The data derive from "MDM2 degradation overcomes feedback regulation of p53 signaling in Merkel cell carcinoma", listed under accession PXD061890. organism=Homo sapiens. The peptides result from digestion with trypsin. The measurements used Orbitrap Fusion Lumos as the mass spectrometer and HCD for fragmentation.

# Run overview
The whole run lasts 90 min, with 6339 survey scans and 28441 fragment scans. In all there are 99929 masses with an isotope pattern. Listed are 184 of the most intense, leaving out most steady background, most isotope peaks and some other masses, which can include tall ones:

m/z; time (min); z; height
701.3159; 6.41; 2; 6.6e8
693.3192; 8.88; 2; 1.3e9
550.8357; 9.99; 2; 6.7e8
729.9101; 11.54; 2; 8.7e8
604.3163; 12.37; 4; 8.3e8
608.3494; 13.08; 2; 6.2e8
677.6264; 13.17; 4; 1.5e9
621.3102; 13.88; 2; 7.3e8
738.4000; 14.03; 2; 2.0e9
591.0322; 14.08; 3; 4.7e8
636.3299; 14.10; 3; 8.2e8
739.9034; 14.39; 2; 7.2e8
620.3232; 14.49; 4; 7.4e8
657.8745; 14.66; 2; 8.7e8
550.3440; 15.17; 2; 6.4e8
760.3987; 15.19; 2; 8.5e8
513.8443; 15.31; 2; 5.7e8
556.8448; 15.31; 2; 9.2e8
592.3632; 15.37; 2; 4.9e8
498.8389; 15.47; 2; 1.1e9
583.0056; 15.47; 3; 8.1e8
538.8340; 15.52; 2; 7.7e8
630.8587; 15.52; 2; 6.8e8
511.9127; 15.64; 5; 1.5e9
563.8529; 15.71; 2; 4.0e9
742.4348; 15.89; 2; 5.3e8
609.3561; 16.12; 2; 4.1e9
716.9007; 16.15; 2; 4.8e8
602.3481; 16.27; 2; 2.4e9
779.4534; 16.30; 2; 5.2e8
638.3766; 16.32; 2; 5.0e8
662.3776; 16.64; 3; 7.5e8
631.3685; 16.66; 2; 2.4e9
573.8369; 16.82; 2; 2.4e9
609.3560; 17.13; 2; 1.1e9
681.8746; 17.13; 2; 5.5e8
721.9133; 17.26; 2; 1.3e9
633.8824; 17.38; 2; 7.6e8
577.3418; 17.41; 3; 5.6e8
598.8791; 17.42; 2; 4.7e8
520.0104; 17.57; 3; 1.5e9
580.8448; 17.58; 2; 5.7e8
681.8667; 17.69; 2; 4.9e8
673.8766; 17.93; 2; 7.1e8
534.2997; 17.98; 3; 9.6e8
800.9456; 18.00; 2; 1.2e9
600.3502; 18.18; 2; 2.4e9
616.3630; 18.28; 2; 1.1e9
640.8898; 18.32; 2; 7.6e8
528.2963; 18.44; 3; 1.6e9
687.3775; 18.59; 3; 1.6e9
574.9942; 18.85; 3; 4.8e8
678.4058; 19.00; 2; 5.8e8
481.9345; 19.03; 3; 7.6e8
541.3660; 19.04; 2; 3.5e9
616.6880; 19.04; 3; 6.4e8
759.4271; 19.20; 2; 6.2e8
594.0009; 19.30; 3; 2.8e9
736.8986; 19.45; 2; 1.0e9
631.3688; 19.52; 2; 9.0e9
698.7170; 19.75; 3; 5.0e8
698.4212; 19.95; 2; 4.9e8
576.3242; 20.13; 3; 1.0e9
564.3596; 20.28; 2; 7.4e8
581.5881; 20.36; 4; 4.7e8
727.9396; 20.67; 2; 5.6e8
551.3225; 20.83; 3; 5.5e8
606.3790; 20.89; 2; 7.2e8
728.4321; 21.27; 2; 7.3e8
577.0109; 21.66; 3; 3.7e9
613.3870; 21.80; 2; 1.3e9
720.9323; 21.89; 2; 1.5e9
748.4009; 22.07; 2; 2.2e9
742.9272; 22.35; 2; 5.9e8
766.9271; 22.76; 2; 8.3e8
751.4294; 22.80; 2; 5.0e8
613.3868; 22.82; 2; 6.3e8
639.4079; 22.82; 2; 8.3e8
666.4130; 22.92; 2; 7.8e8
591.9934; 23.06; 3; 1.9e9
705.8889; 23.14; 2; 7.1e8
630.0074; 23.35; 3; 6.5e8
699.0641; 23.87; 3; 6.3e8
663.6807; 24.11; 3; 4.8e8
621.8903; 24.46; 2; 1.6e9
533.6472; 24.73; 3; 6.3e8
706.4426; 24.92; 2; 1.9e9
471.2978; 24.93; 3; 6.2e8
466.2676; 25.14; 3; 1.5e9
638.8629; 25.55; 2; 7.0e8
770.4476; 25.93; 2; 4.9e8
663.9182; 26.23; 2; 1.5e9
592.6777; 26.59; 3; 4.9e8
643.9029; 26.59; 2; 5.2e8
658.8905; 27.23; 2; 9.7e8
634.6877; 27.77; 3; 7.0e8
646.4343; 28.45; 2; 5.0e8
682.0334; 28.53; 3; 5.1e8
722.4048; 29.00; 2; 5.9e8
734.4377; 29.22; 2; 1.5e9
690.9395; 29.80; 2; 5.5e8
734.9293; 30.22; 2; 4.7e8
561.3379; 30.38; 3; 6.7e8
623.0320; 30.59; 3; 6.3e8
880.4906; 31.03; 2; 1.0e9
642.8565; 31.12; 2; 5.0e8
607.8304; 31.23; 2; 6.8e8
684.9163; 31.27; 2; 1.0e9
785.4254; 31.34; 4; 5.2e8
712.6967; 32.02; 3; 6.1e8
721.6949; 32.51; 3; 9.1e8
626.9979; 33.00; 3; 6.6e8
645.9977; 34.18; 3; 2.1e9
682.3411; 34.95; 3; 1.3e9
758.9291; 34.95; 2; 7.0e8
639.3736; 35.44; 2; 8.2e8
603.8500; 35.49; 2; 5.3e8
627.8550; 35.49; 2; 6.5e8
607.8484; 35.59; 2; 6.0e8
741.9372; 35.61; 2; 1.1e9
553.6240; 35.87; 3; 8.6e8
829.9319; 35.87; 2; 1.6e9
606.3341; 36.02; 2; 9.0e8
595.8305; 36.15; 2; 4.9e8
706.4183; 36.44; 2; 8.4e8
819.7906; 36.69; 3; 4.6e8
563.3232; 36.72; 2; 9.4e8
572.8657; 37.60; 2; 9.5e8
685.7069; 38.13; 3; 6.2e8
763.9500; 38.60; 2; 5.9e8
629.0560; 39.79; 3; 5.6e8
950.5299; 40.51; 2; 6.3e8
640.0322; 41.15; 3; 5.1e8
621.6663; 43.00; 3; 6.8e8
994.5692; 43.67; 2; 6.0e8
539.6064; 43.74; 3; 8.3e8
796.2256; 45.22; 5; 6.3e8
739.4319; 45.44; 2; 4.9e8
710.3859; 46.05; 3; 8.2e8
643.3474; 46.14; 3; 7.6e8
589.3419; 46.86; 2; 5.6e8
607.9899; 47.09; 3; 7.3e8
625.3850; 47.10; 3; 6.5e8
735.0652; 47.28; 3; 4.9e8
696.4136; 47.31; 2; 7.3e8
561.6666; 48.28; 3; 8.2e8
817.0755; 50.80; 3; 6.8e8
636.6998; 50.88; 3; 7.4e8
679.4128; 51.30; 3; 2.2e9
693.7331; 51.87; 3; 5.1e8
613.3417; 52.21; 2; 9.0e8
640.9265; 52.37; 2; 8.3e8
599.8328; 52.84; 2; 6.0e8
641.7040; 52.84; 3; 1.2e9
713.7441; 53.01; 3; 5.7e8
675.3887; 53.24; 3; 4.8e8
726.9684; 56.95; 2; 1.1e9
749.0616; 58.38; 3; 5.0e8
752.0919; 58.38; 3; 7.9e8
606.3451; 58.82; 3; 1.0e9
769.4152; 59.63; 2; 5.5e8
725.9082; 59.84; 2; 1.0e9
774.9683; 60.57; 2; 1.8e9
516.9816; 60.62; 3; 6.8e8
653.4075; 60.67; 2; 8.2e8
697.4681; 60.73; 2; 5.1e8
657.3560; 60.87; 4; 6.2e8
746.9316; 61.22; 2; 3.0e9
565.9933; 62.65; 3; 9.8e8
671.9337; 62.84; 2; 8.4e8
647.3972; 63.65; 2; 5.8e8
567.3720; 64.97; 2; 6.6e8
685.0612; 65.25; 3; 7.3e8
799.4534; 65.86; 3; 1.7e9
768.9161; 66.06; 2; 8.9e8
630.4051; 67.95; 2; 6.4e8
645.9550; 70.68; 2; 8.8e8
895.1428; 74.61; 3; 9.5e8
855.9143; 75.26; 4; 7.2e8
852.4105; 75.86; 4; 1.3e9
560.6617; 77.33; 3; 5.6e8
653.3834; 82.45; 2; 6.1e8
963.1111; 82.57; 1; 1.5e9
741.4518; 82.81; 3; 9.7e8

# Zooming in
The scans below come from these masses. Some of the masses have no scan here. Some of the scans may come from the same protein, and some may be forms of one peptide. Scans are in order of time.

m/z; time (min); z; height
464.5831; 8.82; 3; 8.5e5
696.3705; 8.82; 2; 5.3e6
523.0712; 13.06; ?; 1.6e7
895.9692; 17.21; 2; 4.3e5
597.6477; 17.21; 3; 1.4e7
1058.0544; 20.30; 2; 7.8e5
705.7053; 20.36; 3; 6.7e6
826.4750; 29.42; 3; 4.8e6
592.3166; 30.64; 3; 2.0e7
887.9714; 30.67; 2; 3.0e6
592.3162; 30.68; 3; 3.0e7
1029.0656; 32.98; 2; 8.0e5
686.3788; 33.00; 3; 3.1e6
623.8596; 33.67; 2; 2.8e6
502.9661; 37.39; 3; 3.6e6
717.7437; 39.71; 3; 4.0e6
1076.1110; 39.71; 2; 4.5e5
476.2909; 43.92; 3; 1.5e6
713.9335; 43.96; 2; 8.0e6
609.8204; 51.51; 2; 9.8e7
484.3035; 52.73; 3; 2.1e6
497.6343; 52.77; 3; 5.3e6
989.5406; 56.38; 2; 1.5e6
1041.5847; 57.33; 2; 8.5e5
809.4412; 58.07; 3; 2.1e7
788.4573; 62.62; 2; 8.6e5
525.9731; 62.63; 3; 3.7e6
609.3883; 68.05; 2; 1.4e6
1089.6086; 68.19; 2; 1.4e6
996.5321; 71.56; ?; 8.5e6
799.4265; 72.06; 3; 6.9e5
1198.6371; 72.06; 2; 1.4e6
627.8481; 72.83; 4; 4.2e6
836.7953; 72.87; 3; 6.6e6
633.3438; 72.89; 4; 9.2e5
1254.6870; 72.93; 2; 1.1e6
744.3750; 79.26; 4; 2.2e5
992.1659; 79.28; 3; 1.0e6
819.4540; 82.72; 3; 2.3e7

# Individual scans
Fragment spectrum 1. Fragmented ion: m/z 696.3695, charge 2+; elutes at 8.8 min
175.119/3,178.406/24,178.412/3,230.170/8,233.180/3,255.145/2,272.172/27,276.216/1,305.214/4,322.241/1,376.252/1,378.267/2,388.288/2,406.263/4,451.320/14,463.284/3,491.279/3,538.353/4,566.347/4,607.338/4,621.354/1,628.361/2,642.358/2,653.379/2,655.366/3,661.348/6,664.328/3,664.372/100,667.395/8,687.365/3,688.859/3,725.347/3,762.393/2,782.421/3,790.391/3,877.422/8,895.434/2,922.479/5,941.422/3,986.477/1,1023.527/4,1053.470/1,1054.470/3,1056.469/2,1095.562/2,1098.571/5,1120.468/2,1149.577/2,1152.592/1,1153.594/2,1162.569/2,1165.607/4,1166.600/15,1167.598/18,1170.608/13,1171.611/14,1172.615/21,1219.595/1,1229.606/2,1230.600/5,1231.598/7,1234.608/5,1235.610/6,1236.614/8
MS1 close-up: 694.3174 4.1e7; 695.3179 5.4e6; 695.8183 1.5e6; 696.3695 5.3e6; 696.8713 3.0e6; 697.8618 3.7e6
Peak identities: y1 +K(tmtpro) (451.320) | y2 +S (538.353) | y3 +D (653.379) | b1 +(tmtpro)-A (376.252) | b2 +D (491.279) | b6 (941.422) | b5-CH4SO (790.391) | b6-CH4SO (877.422) | a2 (463.284) | precursor-CH4SO++ (664.372) | precursor-H2O++ (687.365) | cleaved tag (305.214)
Putative IDs:
  (tmtpro)-ADM(ox)TDSK(tmtpro), 85%
Protein: Nonsense-mediated mRNA decay factor SMG7 (SMG7, Q92540)

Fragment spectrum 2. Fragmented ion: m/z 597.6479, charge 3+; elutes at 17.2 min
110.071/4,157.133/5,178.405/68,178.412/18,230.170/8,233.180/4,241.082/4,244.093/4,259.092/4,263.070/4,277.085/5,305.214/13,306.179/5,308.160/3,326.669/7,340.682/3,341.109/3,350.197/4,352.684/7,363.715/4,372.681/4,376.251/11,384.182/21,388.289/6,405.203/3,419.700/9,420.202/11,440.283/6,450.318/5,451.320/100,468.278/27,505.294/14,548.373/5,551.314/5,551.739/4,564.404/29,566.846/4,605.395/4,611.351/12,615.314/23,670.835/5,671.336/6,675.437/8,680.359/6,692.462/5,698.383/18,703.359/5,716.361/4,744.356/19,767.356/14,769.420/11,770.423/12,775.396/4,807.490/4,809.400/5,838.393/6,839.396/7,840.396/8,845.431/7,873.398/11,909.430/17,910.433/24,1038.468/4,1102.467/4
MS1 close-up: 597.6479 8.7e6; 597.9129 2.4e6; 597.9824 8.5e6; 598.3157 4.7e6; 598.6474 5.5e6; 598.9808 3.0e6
Peak identities: y1 +K(tmtpro) (451.320) | y2 +C(cam) (611.351) | y2++ (306.179) | y3 +S (698.383) | y4 +A (769.420) | b1 +(tmtpro)-A (376.251) | b2 +E (505.294) | b4 +M(ox)D (767.356) | b5 +A (838.393) | b6 +A (909.430) | b4-CH4SO (703.359) | b6-CH4SO (845.431) | cleaved tag (305.214)
Putative IDs:
  (tmtpro)-AEM(ox)DAAIASC(cam)K(tmtpro), 99%
Protein: Methylmalonate-semialdehyde/malonate-semialdehyde dehydrogenase [acylating], mitochondrial (ALDH6A1, Q02252)

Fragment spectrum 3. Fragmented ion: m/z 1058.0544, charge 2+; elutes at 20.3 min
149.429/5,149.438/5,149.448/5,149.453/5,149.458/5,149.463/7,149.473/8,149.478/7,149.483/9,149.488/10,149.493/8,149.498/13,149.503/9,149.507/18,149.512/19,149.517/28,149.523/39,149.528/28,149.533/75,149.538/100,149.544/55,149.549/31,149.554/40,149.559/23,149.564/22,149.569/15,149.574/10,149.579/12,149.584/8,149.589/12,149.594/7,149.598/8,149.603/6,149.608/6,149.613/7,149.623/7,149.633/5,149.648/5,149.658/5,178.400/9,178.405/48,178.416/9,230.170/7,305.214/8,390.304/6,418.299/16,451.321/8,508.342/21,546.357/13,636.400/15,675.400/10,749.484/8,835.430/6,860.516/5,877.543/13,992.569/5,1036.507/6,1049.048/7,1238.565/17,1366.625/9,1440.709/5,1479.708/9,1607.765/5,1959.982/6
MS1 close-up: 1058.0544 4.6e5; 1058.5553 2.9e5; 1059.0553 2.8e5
Peak identities: y1 +K(tmtpro) (451.321) | y2 +G (508.342) | y3 +Q (636.400) | y4 +L (749.484) | y5 +Q (877.543) | y6 +D (992.569) | y10 (1440.709) | b1 +(tmtpro)-L (418.299) | b2 +Q (546.357) | b3 +E (675.400) | b4 +C(cam) (835.430) | b6 +SN (1036.507) | b8 +SD (1238.565) | b9 +Q (1366.625) | b10 +L (1479.708) | b11 +Q (1607.765) | y5-NH3 (860.516) | a1 (390.304) | precursor-H2O++ (1049.048) | cleaved tag (305.214)
Putative IDs:
  (tmtpro)-LQEC(cam)SNSDQLQGK(tmtpro), 99%
Protein: Protein kintoun (DNAAF2, Q9NVR5)

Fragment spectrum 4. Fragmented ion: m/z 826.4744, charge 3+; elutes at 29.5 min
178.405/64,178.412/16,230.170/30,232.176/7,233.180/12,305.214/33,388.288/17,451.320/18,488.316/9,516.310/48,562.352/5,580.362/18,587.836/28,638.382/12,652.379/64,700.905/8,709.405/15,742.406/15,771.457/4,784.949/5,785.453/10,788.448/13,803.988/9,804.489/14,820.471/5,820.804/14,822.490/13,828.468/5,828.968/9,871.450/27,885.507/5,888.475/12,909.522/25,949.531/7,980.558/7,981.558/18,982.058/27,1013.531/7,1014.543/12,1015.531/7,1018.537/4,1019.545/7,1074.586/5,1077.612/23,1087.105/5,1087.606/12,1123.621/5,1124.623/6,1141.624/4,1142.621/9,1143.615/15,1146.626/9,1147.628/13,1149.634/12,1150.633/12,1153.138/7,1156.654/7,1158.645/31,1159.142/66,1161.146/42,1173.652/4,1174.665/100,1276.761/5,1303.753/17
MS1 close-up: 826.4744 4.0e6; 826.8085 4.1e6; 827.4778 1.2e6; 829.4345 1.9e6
Peak identities: y1 +K(tmtpro) (451.320) | y2 +E (580.362) | y3 +E (709.405) | y4 +L (822.490) | y5 +S (909.522) | y6 +A (980.558) | y7 +P (1077.612) | y8 +P (1174.665) | y8++ (587.836) | y9++ +K(tmtpro) (803.988) | y12++ +PEE (981.558) | b2 +(tmtpro)-PN (516.310) | b4 +PE (742.406) | b5 +E (871.450) | b6 +K(tmtpro) (1303.753) | b6++ (652.379) | b7++ +P (700.905) | b9++ +PA (784.949) | b10++ +S (828.468) | b12++ +LE (949.531) | y2-H2O (562.352) | y8-H2O (1156.654) | a2 (488.316) | precursor-H2O+++ (820.471) | precursor-NH3+++ (820.804) | internal PEEK(tmtpro) (788.448) | cleaved tag (305.214) | y9++ M+1 (804.489) | b10++ M+1 (828.968) | y12++ M+1 (982.058)
Putative IDs:
  (tmtpro)-PNPEEK(tmtpro)PPASLEEK(tmtpro), 99%
Protein: Zinc finger protein 536 (ZNF536, O15090)

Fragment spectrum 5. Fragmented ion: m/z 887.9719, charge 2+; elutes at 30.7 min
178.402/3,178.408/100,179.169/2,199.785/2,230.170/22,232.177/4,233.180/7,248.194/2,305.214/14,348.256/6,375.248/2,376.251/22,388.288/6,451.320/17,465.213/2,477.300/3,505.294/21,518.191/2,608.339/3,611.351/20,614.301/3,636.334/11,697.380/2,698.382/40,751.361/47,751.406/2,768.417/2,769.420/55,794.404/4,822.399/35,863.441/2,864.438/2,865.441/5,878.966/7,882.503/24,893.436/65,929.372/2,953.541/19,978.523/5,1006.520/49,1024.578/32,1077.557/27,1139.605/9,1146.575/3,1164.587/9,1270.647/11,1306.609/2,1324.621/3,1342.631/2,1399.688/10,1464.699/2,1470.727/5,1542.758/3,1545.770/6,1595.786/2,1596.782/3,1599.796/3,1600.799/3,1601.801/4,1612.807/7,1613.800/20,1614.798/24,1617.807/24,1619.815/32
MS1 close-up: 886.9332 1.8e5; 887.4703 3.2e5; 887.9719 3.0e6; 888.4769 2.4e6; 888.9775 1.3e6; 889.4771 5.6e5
Against scan 2, the neutral mass is about 15.99 Da lighter. Shared peaks include that scan's b1, b2, y1, y2, y3 and y4. Shifted by that mass: scan 2's b4 to 751.361, b5 to 822.399, b6 to 893.436.
Peak identities: y1 +K(tmtpro) (451.320) | y2 +C(cam) (611.351) | y3 +S (698.382) | y4 +A (769.420) | y5 +I (882.503) | y6 +A (953.541) | y7 +A (1024.578) | y8 +D (1139.605) | y9 +M (1270.647) | y10 +E (1399.688) | b1 +(tmtpro)-A (376.251) | b2 +E (505.294) | b3 +M (636.334) | b4 +D (751.361) | b5 +A (822.399) | b6 +A (893.436) | b7 +I (1006.520) | b8 +A (1077.557) | b9 +S (1164.587) | b10 +C(cam) (1324.621) | y4-H2O (751.406) | b9-H2O (1146.575) | b10-H2O (1306.609) | a1 (348.256) | a2 (477.300) | a3 (608.339) | a5 (794.404) | a6 (865.441) | a7 (978.523) | precursor-H2O++ (878.966) | cleaved tag (305.214)
Putative IDs:
  (tmtpro)-AEMDAAIASC(cam)K(tmtpro), 99%
Protein: Methylmalonate-semialdehyde/malonate-semialdehyde dehydrogenase [acylating], mitochondrial (ALDH6A1, Q02252)

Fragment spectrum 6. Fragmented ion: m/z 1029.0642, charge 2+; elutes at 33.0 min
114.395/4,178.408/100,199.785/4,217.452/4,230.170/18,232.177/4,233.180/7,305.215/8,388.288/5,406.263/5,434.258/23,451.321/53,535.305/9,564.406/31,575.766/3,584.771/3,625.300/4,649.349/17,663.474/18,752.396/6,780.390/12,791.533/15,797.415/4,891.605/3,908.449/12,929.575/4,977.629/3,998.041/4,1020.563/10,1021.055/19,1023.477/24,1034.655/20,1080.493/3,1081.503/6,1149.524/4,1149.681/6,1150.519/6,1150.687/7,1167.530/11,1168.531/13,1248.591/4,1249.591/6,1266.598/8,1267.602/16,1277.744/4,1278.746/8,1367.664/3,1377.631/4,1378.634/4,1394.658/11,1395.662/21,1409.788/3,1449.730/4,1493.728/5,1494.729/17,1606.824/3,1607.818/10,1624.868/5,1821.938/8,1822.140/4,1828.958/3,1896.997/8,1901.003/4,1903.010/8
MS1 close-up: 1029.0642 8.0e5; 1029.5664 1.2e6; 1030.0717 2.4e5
Peak identities: y1 +K(tmtpro) (451.321) | y2 +I (564.406) | y3 +V (663.474) | y4 +Q (791.533) | y6 +SV (977.629) | y7 +G (1034.655) | y8 +D (1149.681) | y9 +Q (1277.744) | b1 +(tmtpro)-E (434.258) | b2 +T (535.305) | b3 +N (649.349) | b4 +M (780.390) | b5 +Q (908.449) | b6 +D (1023.477) | b7 +G (1080.493) | b8 +S (1167.530) | b9 +V (1266.598) | b10 +Q (1394.658) | b11 +V (1493.728) | b12 +I (1606.824) | b8-H2O (1149.524) | b9-H2O (1248.591) | b10-NH3 (1377.631) | a1 (406.263) | a4 (752.396) | cleaved tag (305.215) | y8 M+1 (1150.687) | b8 M+1 (1168.531) | b9-H2O M+1 (1249.591) | b10-NH3 M+1 (1378.634)
Putative IDs:
  (tmtpro)-ETNMQDGSVQVIK(tmtpro), 99%
Protein: Protein kintoun (DNAAF2, Q9NVR5)

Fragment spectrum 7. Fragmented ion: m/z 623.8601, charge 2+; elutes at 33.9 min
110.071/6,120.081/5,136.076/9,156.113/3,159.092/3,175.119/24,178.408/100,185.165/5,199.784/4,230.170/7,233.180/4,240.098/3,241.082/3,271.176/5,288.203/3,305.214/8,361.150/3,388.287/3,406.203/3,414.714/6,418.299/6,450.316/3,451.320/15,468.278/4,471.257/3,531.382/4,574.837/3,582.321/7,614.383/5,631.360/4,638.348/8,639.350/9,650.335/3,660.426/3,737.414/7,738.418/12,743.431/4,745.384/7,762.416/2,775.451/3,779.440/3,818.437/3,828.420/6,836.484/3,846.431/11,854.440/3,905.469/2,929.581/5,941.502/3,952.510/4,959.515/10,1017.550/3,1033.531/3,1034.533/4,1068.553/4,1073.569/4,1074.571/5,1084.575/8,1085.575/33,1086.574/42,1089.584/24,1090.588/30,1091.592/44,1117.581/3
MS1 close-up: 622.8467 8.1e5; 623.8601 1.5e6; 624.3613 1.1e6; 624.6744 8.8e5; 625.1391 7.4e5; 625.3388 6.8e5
Peak identities: y1 +R (175.119) | y2 +L (288.203) | y6 (779.440) | b1 +(tmtpro)-Y (468.278) | b2 +N (582.321) | b3 +Y (745.384) | b4 +T (846.431) | b5 +L (959.515) | y2-NH3 (271.176) | y6-NH3 (762.416) | b4-H2O (828.420) | b5-H2O (941.502) | a4 (818.437) | immonium Y (136.076) | cleaved tag (305.214)
Putative IDs:
  (tmtpro)-YNYTLLR, 99%
Protein: UBX domain-containing protein 6 (UBXN6, Q9BZV1)

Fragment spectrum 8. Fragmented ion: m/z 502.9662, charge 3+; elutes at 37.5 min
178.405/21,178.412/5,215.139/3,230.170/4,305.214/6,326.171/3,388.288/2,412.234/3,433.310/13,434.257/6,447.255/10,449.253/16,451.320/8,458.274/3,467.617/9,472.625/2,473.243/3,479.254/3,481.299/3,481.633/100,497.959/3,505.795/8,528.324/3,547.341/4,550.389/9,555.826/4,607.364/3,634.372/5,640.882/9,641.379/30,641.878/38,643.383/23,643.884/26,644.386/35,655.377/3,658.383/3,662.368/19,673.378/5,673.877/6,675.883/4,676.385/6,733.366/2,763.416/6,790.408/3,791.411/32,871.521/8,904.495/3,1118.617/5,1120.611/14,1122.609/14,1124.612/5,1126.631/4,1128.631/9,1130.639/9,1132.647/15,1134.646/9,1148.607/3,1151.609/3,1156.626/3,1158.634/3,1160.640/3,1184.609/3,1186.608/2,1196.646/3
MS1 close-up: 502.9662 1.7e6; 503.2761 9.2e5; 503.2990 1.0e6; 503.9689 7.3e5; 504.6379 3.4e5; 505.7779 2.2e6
Peak identities: -
Putative IDs: no confident match

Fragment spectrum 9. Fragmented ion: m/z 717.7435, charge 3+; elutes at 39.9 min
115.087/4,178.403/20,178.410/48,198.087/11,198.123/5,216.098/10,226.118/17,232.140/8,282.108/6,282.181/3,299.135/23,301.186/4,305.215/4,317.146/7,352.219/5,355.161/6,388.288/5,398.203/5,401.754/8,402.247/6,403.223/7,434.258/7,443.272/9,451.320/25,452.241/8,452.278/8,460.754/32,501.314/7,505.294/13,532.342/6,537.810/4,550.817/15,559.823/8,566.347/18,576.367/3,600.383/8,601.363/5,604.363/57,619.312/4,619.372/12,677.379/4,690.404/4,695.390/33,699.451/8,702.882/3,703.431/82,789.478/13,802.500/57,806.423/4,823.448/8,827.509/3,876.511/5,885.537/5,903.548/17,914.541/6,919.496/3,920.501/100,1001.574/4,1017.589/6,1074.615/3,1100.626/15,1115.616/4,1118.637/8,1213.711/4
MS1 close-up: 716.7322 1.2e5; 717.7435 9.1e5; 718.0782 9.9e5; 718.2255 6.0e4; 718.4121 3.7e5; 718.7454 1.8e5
Peak identities: y1 +K(tmtpro) (451.320) | y2 +D (566.347) | y3 +E (695.390) | y4 +Q (823.448) | y5 +P (920.501) | y5++ (460.754) | b1 +(tmtpro)-E (434.258) | b2 +A (505.294) | b3 +V (604.363) | b4 +V (703.431) | b5 +V (802.500) | b6 +T (903.548) | b7 +N (1017.589) | b8 +T (1118.637) | y3-H2O (677.379) | y4-NH3 (806.423) | y4-H2O++ (403.223) | y5-NH3++ (452.241) | b6-H2O (885.537) | b8-H2O (1100.626) | b9-H2O (1213.711) | a3 (576.367) | internal TN-H2O (198.087) | internal PQ-CO (198.123) | internal TN (216.098) | internal PQ (226.118) | internal TNT-H2O (299.135) | internal TNT (317.146) | internal PQE (355.161) | cleaved tag (305.215)
Putative IDs:
  (tmtpro)-EAVVVTNTIPQEDK(tmtpro), 99%
Protein: Ribose-phosphate pyrophosphokinase 2 (PRPS2, P11908) (or a close relative)

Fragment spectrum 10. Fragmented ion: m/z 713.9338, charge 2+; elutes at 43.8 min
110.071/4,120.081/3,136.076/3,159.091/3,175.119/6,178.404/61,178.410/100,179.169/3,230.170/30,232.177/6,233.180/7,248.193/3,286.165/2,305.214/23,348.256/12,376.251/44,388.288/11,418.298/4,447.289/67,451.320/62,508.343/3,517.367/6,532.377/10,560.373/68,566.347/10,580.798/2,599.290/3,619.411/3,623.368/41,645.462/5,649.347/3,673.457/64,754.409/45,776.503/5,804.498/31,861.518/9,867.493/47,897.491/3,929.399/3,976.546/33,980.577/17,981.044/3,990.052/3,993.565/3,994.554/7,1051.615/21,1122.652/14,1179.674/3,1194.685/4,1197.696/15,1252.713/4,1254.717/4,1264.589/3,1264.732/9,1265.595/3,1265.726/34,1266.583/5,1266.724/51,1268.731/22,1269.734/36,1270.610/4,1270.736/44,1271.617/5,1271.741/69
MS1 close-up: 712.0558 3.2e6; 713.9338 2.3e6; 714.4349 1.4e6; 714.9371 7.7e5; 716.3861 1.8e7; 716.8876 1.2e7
Peak identities: y1 +K(tmtpro) (451.320) | y2 +D (566.347) | y3 +G (623.368) | y4 +M (754.409) | y5 +L (867.493) | y6 +I (980.577) | y7 +A (1051.615) | b1 +(tmtpro)-A (376.251) | b2 +A (447.289) | b3 +I (560.373) | b4 +L (673.457) | b5 +M (804.498) | b6 +G (861.518) | b7 +D (976.546) | a1 (348.256) | a3 (532.377) | a4 (645.462) | a5 (776.503) | cleaved tag (305.214)
Putative IDs:
  (tmtpro)-AAILMGDK(tmtpro), 99%
Protein: Heat shock 70 kDa protein 1A (HSPA1A, P0DMV8) (or a close relative)

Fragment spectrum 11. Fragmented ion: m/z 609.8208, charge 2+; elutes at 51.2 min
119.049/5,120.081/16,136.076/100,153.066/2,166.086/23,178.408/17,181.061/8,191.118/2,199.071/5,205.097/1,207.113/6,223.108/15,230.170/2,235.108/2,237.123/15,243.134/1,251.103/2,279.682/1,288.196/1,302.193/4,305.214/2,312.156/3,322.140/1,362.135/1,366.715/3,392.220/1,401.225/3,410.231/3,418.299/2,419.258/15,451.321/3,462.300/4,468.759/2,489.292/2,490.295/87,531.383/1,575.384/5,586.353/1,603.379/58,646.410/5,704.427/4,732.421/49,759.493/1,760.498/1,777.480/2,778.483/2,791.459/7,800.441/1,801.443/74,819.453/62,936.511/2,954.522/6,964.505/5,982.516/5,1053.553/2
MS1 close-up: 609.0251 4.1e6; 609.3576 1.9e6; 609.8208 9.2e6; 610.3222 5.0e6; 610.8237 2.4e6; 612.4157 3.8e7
Peak identities: y1 +F (166.086) | y2 +A (237.123) | b1 +(tmtpro)-N (419.258) | b2 +A (490.295) | b3 +L (603.379) | b4 +E (732.421) | b5 +S (819.453) | b6 +Y (982.516) | b7 +A (1053.553) | b3-NH3 (586.353) | b5-H2O (801.443) | b6-H2O (964.505) | a2 (462.300) | a3 (575.384) | a4 (704.427) | a5 (791.459) | a6 (954.522) | internal YA-CO (207.113) | internal SY-CO (223.108) | internal YA (235.108) | internal LE (243.134) | internal SY (251.103) | internal SYA (322.140) | immonium F (120.081) | immonium Y (136.076) | cleaved tag (305.214)
Putative IDs:
  (tmtpro)-NALESYAF, 99%
Protein: Heat shock 70 kDa protein 1A (HSPA1A, P0DMV8) (or a close relative)

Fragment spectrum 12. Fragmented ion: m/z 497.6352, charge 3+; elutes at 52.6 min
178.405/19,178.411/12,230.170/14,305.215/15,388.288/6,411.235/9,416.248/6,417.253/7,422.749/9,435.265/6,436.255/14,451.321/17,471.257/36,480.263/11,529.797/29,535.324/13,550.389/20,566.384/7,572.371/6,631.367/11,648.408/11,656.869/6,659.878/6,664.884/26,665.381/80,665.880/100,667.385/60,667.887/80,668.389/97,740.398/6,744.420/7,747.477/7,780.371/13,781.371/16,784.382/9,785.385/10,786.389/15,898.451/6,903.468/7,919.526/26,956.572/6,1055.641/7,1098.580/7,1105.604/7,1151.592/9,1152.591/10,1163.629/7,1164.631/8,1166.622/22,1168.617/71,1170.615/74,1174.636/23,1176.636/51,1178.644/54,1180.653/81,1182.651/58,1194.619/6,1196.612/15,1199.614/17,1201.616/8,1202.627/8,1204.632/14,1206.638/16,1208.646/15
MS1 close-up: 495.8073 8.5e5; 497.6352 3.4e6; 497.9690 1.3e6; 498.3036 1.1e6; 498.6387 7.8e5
Peak identities: y1 +K(tmtpro) (451.321) | y2 +V (550.389) | y4 +GD(na) (744.420) | y6 +LV (956.572) | y7 +V (1055.641) | b1 +(tmtpro)-M (436.255) | b2 +V (535.324) | b3 +L (648.408) | b4 +V (747.477) | cleaved tag (305.215)
Putative IDs:
  (tmtpro)-MVLVGDVK(tmtpro) + a sodium ion in place of a proton (+21.982 Da) (site open), 40%
Protein: Ribose-phosphate pyrophosphokinase 2 (PRPS2, P11908) (or a close relative), if the peptide is right

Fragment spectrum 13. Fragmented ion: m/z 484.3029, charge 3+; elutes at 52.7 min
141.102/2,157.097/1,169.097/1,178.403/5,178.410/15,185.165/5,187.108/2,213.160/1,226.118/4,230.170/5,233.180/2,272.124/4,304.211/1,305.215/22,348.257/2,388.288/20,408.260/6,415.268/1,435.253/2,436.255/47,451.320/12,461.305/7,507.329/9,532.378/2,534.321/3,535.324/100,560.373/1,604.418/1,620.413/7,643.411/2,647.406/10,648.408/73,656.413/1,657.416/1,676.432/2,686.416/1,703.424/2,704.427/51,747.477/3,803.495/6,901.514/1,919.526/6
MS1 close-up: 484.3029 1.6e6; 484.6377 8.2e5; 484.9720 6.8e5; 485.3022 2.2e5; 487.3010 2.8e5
Peak identities: -
Putative IDs: no confident match

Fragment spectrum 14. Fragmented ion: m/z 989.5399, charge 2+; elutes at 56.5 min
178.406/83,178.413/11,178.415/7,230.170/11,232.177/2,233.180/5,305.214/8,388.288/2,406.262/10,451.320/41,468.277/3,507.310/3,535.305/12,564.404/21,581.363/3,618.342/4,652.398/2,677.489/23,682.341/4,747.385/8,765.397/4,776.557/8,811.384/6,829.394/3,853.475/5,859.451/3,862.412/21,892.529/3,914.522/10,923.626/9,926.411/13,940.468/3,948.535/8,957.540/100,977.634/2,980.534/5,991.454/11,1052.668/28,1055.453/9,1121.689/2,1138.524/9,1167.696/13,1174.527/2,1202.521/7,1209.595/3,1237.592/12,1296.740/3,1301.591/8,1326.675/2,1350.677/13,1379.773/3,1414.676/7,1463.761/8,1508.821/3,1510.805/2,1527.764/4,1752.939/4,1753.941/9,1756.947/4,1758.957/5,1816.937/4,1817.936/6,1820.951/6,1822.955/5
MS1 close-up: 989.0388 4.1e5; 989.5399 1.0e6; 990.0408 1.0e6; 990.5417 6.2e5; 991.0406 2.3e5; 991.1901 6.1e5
Peak identities: -
Putative IDs: unassigned

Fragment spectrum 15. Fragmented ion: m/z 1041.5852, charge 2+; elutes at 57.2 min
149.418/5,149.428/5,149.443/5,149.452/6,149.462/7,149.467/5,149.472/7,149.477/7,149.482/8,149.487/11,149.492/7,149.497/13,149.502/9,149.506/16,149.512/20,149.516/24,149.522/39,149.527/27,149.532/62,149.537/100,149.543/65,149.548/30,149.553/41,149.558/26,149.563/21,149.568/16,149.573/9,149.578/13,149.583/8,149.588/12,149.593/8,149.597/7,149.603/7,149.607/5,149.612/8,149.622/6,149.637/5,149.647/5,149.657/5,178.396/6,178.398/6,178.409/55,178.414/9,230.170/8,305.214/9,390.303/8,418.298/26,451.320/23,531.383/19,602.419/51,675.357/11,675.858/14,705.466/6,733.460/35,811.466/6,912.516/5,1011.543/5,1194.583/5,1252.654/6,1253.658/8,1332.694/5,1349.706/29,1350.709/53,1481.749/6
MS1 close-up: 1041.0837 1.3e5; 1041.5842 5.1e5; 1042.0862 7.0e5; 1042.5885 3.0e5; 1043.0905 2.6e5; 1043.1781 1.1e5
Peak identities: y1 +K(tmtpro) (451.320) | y4 +C(cam)TV (811.466) | y5 +T (912.516) | y8 +PNE (1252.654) | y9 +P (1349.706) | y9++ (675.357) | b1 +(tmtpro)-L (418.298) | b2 +L (531.383) | b3 +A (602.419) | b4 +M (733.460) | a1 (390.303) | a4 (705.466) | cleaved tag (305.214) | y9++ M+1 (675.858) | y8 M+1 (1253.658)
Putative IDs:
  (tmtpro)-LLAMPPNETC(cam)TVK(tmtpro), 99%
Protein: HBS1-like protein (HBS1L, Q9Y450)

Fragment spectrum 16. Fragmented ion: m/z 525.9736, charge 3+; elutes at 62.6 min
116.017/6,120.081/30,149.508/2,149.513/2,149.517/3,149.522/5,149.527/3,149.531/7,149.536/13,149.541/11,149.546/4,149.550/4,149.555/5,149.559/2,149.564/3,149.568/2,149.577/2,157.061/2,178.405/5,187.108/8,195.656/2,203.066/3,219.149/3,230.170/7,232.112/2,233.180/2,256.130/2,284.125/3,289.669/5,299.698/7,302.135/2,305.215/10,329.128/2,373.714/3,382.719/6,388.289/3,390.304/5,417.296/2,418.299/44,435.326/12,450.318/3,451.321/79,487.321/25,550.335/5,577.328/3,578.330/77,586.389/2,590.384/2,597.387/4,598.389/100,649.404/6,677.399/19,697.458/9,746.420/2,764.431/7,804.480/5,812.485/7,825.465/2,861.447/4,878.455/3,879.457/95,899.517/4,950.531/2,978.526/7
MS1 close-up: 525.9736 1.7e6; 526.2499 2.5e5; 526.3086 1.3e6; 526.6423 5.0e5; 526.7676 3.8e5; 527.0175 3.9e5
Peak identities: y1 +K(tmtpro) (451.321) | y2 +F (598.389) | y2++ (299.698) | y3 +V (697.458) | y4 +D (812.485) | y5 +S (899.517) | b1 +(tmtpro)-L (418.299) | b2 +C(cam) (578.330) | b3 +V (677.399) | b4 +S (764.431) | b5 +D (879.457) | b6 +V (978.526) | b4-H2O (746.420) | b5-H2O (861.447) | a1 (390.304) | a2 (550.335) | a3 (649.404) | a6 (950.531) | internal VS (187.108) | internal SD (203.066) | internal VSD-H2O (284.125) | internal VSD (302.135) | immonium F (120.081) | cleaved tag (305.215)
Putative IDs:
  (tmtpro)-LC(cam)VSDVFK(tmtpro), 99%
Protein: HBS1-like protein (HBS1L, Q9Y450)

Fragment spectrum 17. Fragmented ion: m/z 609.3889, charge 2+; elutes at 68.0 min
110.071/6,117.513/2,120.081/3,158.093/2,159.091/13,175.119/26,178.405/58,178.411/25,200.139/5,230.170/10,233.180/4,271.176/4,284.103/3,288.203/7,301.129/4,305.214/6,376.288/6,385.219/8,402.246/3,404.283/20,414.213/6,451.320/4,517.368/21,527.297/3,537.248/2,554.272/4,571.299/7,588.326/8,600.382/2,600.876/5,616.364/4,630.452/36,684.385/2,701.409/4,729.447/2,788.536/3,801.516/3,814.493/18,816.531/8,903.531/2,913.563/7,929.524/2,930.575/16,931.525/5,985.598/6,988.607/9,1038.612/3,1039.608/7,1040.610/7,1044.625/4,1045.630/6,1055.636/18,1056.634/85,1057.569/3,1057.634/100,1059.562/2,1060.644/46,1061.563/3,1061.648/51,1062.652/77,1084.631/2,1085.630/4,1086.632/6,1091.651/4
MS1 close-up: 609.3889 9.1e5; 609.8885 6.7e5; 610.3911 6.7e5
Peak identities: y1 +R (175.119) | y2 +I (288.203) | y3 +N (402.246) | y4 +W (588.326) | y5 +I (701.409) | y6 +L (814.493) | b1 +(tmtpro)-V (404.283) | b2 +L (517.368) | b3 +I (630.452) | b4 +W (816.531) | b5 +N (930.575) | y1-NH3 (158.093) | y2-NH3 (271.176) | y3-NH3 (385.219) | y4-NH3 (571.299) | y5-NH3 (684.385) | a1 (376.288) | a4 (788.536) | precursor-H2O++ (600.382) | precursor-NH3++ (600.876) | internal IWN (414.213) | internal LIWN (527.297) | immonium W (159.091) | cleaved tag (305.214)
Putative IDs:
  (tmtpro)-VLIWNIR, 99%
Protein: MORC family CW-type zinc finger protein 4 (MORC4, Q8TE76)

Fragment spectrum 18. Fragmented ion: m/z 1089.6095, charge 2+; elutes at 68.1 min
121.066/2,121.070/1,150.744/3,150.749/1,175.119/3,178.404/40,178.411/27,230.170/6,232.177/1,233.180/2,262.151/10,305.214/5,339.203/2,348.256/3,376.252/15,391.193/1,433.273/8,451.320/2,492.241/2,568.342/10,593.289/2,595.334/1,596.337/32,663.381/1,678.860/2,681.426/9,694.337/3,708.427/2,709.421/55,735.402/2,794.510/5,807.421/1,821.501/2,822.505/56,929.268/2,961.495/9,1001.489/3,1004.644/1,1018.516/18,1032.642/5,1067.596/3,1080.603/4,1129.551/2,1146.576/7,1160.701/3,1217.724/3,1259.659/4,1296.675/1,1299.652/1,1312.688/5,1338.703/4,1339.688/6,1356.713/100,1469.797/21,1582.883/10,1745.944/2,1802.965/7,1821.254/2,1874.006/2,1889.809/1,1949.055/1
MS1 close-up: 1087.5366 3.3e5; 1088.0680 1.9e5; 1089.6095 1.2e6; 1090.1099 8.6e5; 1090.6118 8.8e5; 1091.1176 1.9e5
Peak identities: y1 +R (175.119) | y2 +S (262.151) | y3 +E (391.193) | y4 +T (492.241) | y5 +T (593.289) | y6 +T (694.337) | y7 +L (807.421) | y9 +PG (961.495) | y10 +G (1018.516) | y11 +Q (1146.576) | y12 +L (1259.659) | y13 +P (1356.713) | y13++ (678.860) | y14 +I (1469.797) | y14++ (735.402) | y15 +I (1582.883) | y16 +Y (1745.944) | y17 +G (1802.965) | b1 +(tmtpro)-A (376.252) | b2 +G (433.273) | b3 +Y (596.337) | b4 +I (709.421) | b5 +I (822.505) | b7 +PL (1032.642) | b8 +Q (1160.701) | b9 +G (1217.724) | y10-NH3 (1001.489) | y11-NH3 (1129.551) | y13-H2O (1338.703) | y13-NH3 (1339.688) | a1 (348.256) | a3 (568.342) | a4 (681.426) | a5 (794.510) | a7 (1004.644) | precursor-H2O++ (1080.603) | internal PLQ (339.203) | cleaved tag (305.214)
Putative IDs:
  (tmtpro)-AGYIIPLQGPGLTTTESR, 99%
Protein: Lysosomal alpha-glucosidase (GAA, P10253)

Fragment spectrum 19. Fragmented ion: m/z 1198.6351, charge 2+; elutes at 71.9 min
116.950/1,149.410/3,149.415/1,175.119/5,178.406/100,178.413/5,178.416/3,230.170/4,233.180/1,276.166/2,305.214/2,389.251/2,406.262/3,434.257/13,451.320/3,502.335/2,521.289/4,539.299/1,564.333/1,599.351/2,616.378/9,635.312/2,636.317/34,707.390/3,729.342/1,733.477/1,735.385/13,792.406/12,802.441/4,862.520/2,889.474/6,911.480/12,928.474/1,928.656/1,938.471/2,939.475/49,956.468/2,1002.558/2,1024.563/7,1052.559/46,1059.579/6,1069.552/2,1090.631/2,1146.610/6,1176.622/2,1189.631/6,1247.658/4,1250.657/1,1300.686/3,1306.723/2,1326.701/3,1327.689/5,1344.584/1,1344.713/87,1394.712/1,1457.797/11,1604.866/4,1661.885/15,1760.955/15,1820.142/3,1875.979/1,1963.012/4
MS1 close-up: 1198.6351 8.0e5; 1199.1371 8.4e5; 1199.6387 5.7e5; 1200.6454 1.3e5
Peak identities: y1 +R (175.119) | y2 +T (276.166) | y3 +I (389.251) | y4 +L (502.335) | y5 +N (616.378) | y7 +GE (802.441) | y8 +S (889.474) | y9 +L (1002.558) | y10 +G (1059.579) | y11 +S (1146.610) | y12 +T (1247.658) | y13 +P (1344.713) | y14 +I (1457.797) | y15 +F (1604.866) | y16 +G (1661.885) | y17 +V (1760.955) | y18 +D (1875.979) | y19 +S (1963.012) | b1 +(tmtpro)-E (434.257) | b2 +S (521.289) | b3 +D (636.317) | b4 +V (735.385) | b5 +G (792.406) | b6 +F (939.475) | b7 +I (1052.559) | b9 +PT (1250.657) | b11 +SG (1394.712) | y5-NH3 (599.351) | y13-H2O (1326.701) | y13-NH3 (1327.689) | a1 (406.262) | a4 (707.390) | a6 (911.480) | a7 (1024.563) | precursor-H2O++ (1189.631) | cleaved tag (305.214)
Putative IDs:
  (tmtpro)-ESDVGFIPTSGLSGENLITR, 99%
Protein: HBS1-like protein (HBS1L, Q9Y450)

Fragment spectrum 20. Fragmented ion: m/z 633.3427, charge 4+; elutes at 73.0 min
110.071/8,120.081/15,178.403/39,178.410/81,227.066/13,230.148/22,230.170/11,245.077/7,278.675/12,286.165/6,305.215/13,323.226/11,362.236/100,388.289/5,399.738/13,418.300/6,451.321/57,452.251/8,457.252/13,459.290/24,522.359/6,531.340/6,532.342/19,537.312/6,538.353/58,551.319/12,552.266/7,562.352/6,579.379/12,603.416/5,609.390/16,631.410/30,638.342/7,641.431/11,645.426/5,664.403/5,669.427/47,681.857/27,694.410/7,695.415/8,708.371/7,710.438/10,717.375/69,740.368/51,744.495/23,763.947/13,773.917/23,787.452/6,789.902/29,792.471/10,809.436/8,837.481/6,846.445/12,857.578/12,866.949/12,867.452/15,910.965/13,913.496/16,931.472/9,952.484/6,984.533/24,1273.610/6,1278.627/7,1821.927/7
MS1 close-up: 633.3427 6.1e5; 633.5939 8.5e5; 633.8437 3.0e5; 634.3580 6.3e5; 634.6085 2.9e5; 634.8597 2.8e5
Peak identities: y1 +K(tmtpro) (451.321) | y2 +S (538.353) | y3 +A (609.390) | y4 +T (710.438) | y9++ (638.342) | y10++ +S (681.857) | y11++ +A (717.375) | y12++ +I (773.917) | y13++ +A (809.436) | y14++ +D (866.949) | y15++ +E (931.472) | b1 +(tmtpro)-G (362.236) | b2 +P (459.290) | b4 +PI (669.427) | b6 +ED (913.496) | b7 +A (984.533) | y11-H2O++ (708.371) | a4 (641.431) | internal ED-H2O (227.066) | internal ED (245.077) | internal PPIED (552.266) | cleaved tag (305.215) | y14++ M+1 (867.452)
Putative IDs:
  (tmtpro)-GPPIEDAIASSDVLETASK(tmtpro) plus a sodium ion in place of a proton (+21.982 Da), site not determined, 90%
Protein: HBS1-like protein (HBS1L, Q9Y450)

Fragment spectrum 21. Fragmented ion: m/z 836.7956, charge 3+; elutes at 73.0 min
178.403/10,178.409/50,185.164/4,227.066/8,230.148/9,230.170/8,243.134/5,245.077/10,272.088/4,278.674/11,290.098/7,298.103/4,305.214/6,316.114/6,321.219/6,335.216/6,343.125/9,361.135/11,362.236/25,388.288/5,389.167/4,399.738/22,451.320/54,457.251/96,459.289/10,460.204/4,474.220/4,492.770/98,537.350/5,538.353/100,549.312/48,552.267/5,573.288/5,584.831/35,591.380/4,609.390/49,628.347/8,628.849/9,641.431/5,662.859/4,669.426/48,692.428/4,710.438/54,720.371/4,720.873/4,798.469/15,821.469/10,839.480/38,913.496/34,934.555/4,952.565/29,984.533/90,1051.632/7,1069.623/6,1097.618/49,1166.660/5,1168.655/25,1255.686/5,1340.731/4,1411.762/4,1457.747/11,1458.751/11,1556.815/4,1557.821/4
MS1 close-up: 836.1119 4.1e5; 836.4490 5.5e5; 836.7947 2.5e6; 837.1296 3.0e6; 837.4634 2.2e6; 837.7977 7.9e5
Compared with scan 20, the neutral mass is about 21.98 Da lighter. The peaks in common include that scan's b2, b4, b6, b7, y1, y2, y3 and y4.
Peak identities: y1 +K(tmtpro) (451.320) | y2 +S (538.353) | y3 +A (609.390) | y4 +T (710.438) | y5 +E (839.480) | y6 +L (952.565) | y7 +V (1051.632) | y8 +D (1166.660) | y10 +SS (1340.731) | y11 +A (1411.762) | b1 +(tmtpro)-G (362.236) | b2 +P (459.289) | b4 +PI (669.426) | b5 +E (798.469) | b6 +D (913.496) | b7 +A (984.533) | b8 +I (1097.618) | b9 +A (1168.655) | b10 +S (1255.686) | b12 +SD (1457.747) | b13 +V (1556.815) | y3-H2O (591.380) | y4-H2O (692.428) | y5-H2O (821.469) | y6-H2O (934.555) | a4 (641.431) | a8 (1069.623) | internal ED-H2O (227.066) | internal IE (243.134) | internal ED (245.077) | internal SSD-H2O (272.088) | internal SSD (290.098) | internal EDA-H2O (298.103) | internal EDA (316.114) | internal ASSD (361.135) | internal SSDV (389.167) | internal PPIED (552.267) | cleaved tag (305.214) | b12 M+1 (1458.751) | b13 M+1 (1557.821)
Putative IDs:
  (tmtpro)-GPPIEDAIASSDVLETASK(tmtpro), 99%
Protein: HBS1-like protein (HBS1L, Q9Y450)

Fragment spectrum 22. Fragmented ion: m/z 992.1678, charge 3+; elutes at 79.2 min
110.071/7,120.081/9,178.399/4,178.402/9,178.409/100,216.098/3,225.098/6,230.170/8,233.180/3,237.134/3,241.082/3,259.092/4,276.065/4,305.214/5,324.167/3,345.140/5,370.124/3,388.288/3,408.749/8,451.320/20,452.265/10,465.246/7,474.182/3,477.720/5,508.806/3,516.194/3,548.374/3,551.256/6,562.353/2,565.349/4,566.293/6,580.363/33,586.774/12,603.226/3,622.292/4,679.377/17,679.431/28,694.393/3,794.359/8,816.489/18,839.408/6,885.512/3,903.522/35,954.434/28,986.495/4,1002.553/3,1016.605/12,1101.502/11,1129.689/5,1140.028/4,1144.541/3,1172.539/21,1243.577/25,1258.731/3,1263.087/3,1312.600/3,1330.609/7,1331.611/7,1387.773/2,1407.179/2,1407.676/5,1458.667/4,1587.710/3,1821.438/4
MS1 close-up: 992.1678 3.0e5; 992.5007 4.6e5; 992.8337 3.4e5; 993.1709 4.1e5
Peak identities: y1 +K(tmtpro) (451.320) | y2 +E (580.363) | y3 +V (679.431) | y4 +H (816.489) | y4++ (408.749) | y5 +S (903.522) | y5++ (452.265) | y6 +I (1016.605) | y6++ (508.806) | y7 +L (1129.689) | y7++ (565.349) | y8 +E (1258.731) | y9 +E (1387.773) | y9++ (694.393) | b1 +(tmtpro)-C(cam) (465.246) | b2 +T (566.293) | b3 +L (679.377) | b4 +C(cam) (839.408) | b5 +D (954.434) | b6 +F (1101.502) | b7 +A (1172.539) | b8 +A (1243.577) | b9 +S (1330.609) | b10 +Q (1458.667) | b11 +E (1587.710) | y2-H2O (562.353) | y5-H2O (885.512) | b9-H2O (1312.600) | a7 (1144.541) | precursor-NH3+++ (986.495) | internal SQ (216.098) | internal SH (225.098) | internal HV (237.134) | internal EE-H2O (241.082) | internal EE (259.092) | internal C(cam)D (276.065) | internal SHV (324.167) | internal SQE (345.140) | internal SQEE (474.182) | internal QEEE (516.194) | immonium H (110.071) | immonium F (120.081) | cleaved tag (305.214) | b9 M+1 (1331.611)
Putative IDs:
  (tmtpro)-C(cam)TLC(cam)DFAASQEEELISHVEK(tmtpro), 99%
Protein: Zinc finger protein 536 (ZNF536, O15090)

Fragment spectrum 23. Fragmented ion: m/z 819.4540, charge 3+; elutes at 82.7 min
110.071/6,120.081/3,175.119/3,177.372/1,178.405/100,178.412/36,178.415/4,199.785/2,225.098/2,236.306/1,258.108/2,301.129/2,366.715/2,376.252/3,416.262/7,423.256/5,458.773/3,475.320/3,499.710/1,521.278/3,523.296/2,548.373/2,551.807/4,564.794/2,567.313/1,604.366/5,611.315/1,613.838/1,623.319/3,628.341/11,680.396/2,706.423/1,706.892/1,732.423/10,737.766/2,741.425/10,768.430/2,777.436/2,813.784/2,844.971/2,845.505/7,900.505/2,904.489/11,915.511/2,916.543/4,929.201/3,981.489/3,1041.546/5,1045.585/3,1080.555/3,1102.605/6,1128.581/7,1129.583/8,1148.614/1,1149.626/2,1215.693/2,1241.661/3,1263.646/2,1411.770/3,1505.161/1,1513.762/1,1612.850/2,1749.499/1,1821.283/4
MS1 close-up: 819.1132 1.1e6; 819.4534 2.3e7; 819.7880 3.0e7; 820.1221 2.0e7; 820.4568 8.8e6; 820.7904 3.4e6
Peak identities: y1 +R (175.119) | y3 +LQ (416.262) | y5 +PD (628.341) | y6 +L (741.425) | y7 +Y (904.489) | y8 +H (1041.546) | y8++ (521.278) | y9 +S (1128.581) | y9++ (564.794) | y10 +L (1241.661) | y12 +GL (1411.770) | b1 +(tmtpro)-A (376.252) | b2 +V (475.320) | b3 +E (604.366) | b4 +Q (732.423) | b5 +L (845.505) | b6 +A (916.543) | b7 +E (1045.585) | b8 +G (1102.605) | b9 +L (1215.693) | y5-NH3 (611.315) | b12-NH3++ (768.430) | precursor-NH3+++ (813.784) | internal AEG (258.108) | immonium H (110.071) | y9 M+1 (1129.583)
Putative IDs:
  (tmtpro)-AVEQLAEGLLSHYLPDLQR, 99%
Protein: Biogenesis of lysosome-related organelles complex 1 subunit 6 (BLOC1S6, Q9UL45)

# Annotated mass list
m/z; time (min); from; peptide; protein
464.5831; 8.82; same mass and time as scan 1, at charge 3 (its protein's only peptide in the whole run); (tmtpro)-ADM(ox)TDSK(tmtpro); SMG7 (rests on one peptide)
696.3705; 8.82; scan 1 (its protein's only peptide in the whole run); (tmtpro)-ADM(ox)TDSK(tmtpro); SMG7 (rests on one peptide)
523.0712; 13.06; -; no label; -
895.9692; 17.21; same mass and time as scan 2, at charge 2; (tmtpro)-AEM(ox)DAAIASC(cam)K(tmtpro); ALDH6A1
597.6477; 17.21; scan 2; (tmtpro)-AEM(ox)DAAIASC(cam)K(tmtpro); ALDH6A1
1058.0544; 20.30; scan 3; (tmtpro)-LQEC(cam)SNSDQLQGK(tmtpro); DNAAF2
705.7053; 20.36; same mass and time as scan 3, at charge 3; (tmtpro)-LQEC(cam)SNSDQLQGK(tmtpro); DNAAF2
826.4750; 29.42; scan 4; (tmtpro)-PNPEEK(tmtpro)PPASLEEK(tmtpro); ZNF536
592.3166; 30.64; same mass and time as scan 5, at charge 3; (tmtpro)-AEMDAAIASC(cam)K(tmtpro); ALDH6A1
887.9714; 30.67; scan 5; (tmtpro)-AEMDAAIASC(cam)K(tmtpro); ALDH6A1
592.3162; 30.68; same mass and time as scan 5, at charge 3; (tmtpro)-AEMDAAIASC(cam)K(tmtpro); ALDH6A1
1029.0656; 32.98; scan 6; (tmtpro)-ETNMQDGSVQVIK(tmtpro); DNAAF2
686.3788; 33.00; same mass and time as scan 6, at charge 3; (tmtpro)-ETNMQDGSVQVIK(tmtpro); DNAAF2
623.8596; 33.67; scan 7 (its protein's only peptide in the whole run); (tmtpro)-YNYTLLR; UBXN6 (rests on one peptide)
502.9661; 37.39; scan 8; no label; -
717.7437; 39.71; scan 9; (tmtpro)-EAVVVTNTIPQEDK(tmtpro); PRPS2 (or a close relative)
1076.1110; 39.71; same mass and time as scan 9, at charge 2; (tmtpro)-EAVVVTNTIPQEDK(tmtpro); PRPS2 (or a close relative)
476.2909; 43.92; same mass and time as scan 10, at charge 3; (tmtpro)-AAILMGDK(tmtpro); HSPA1A (or a close relative)
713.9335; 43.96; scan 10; (tmtpro)-AAILMGDK(tmtpro); HSPA1A (or a close relative)
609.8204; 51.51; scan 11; (tmtpro)-NALESYAF; HSPA1A (or a close relative)
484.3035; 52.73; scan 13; no label; -
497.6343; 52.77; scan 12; (tmtpro)-MVLVGDVK(tmtpro), carrying a sodium ion in place of a proton (+21.982 Da) at an undetermined site (only a guess); PRPS2 (or a close relative), if the peptide is right
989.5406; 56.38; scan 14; no label; -
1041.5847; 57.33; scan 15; (tmtpro)-LLAMPPNETC(cam)TVK(tmtpro); HBS1L
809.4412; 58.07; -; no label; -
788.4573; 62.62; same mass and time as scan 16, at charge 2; (tmtpro)-LC(cam)VSDVFK(tmtpro); HBS1L
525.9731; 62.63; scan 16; (tmtpro)-LC(cam)VSDVFK(tmtpro); HBS1L
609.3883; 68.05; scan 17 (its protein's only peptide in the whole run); (tmtpro)-VLIWNIR; MORC4 (rests on one peptide)
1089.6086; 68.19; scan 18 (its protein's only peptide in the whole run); (tmtpro)-AGYIIPLQGPGLTTTESR; GAA (rests on one peptide)
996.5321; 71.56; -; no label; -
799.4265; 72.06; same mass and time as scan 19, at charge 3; (tmtpro)-ESDVGFIPTSGLSGENLITR; HBS1L
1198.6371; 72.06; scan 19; (tmtpro)-ESDVGFIPTSGLSGENLITR; HBS1L
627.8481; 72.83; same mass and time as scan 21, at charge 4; (tmtpro)-GPPIEDAIASSDVLETASK(tmtpro); HBS1L
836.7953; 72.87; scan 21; (tmtpro)-GPPIEDAIASSDVLETASK(tmtpro); HBS1L
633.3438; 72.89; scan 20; (tmtpro)-GPPIEDAIASSDVLETASK(tmtpro) plus a sodium ion in place of a proton (+21.982 Da), site not determined; HBS1L
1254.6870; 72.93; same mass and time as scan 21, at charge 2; (tmtpro)-GPPIEDAIASSDVLETASK(tmtpro); HBS1L
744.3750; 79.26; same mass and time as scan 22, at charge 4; (tmtpro)-C(cam)TLC(cam)DFAASQEEELISHVEK(tmtpro); ZNF536
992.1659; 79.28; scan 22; (tmtpro)-C(cam)TLC(cam)DFAASQEEELISHVEK(tmtpro); ZNF536
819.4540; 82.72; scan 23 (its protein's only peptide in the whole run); (tmtpro)-AVEQLAEGLLSHYLPDLQR; BLOC1S6 (rests on one peptide)

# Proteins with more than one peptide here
- Scans 3 and 6: 2 peptides of Protein kintoun (DNAAF2, Q9NVR5). These scans cover residues 670-682 and 806-818 of its 837 residues.
- Scans 4 and 22: 2 peptides of Zinc finger protein 536 (ZNF536, O15090). These scans cover residues 54-67 and 302-321 of its 1300 residues.
- Scans 10 and 11: 2 peptides of Heat shock 70 kDa protein 1A (HSPA1A, P0DMV8). These scans cover residues 377-384 and 540-547 of its 641 residues. Each could also come from a close relative.
- Scans 15, 16, 19, 20 and 21: 4 peptides of HBS1-like protein (HBS1L, Q9Y450). These scans cover residues 196-214, 436-455, 490-497 and 520-532 of its 684 residues.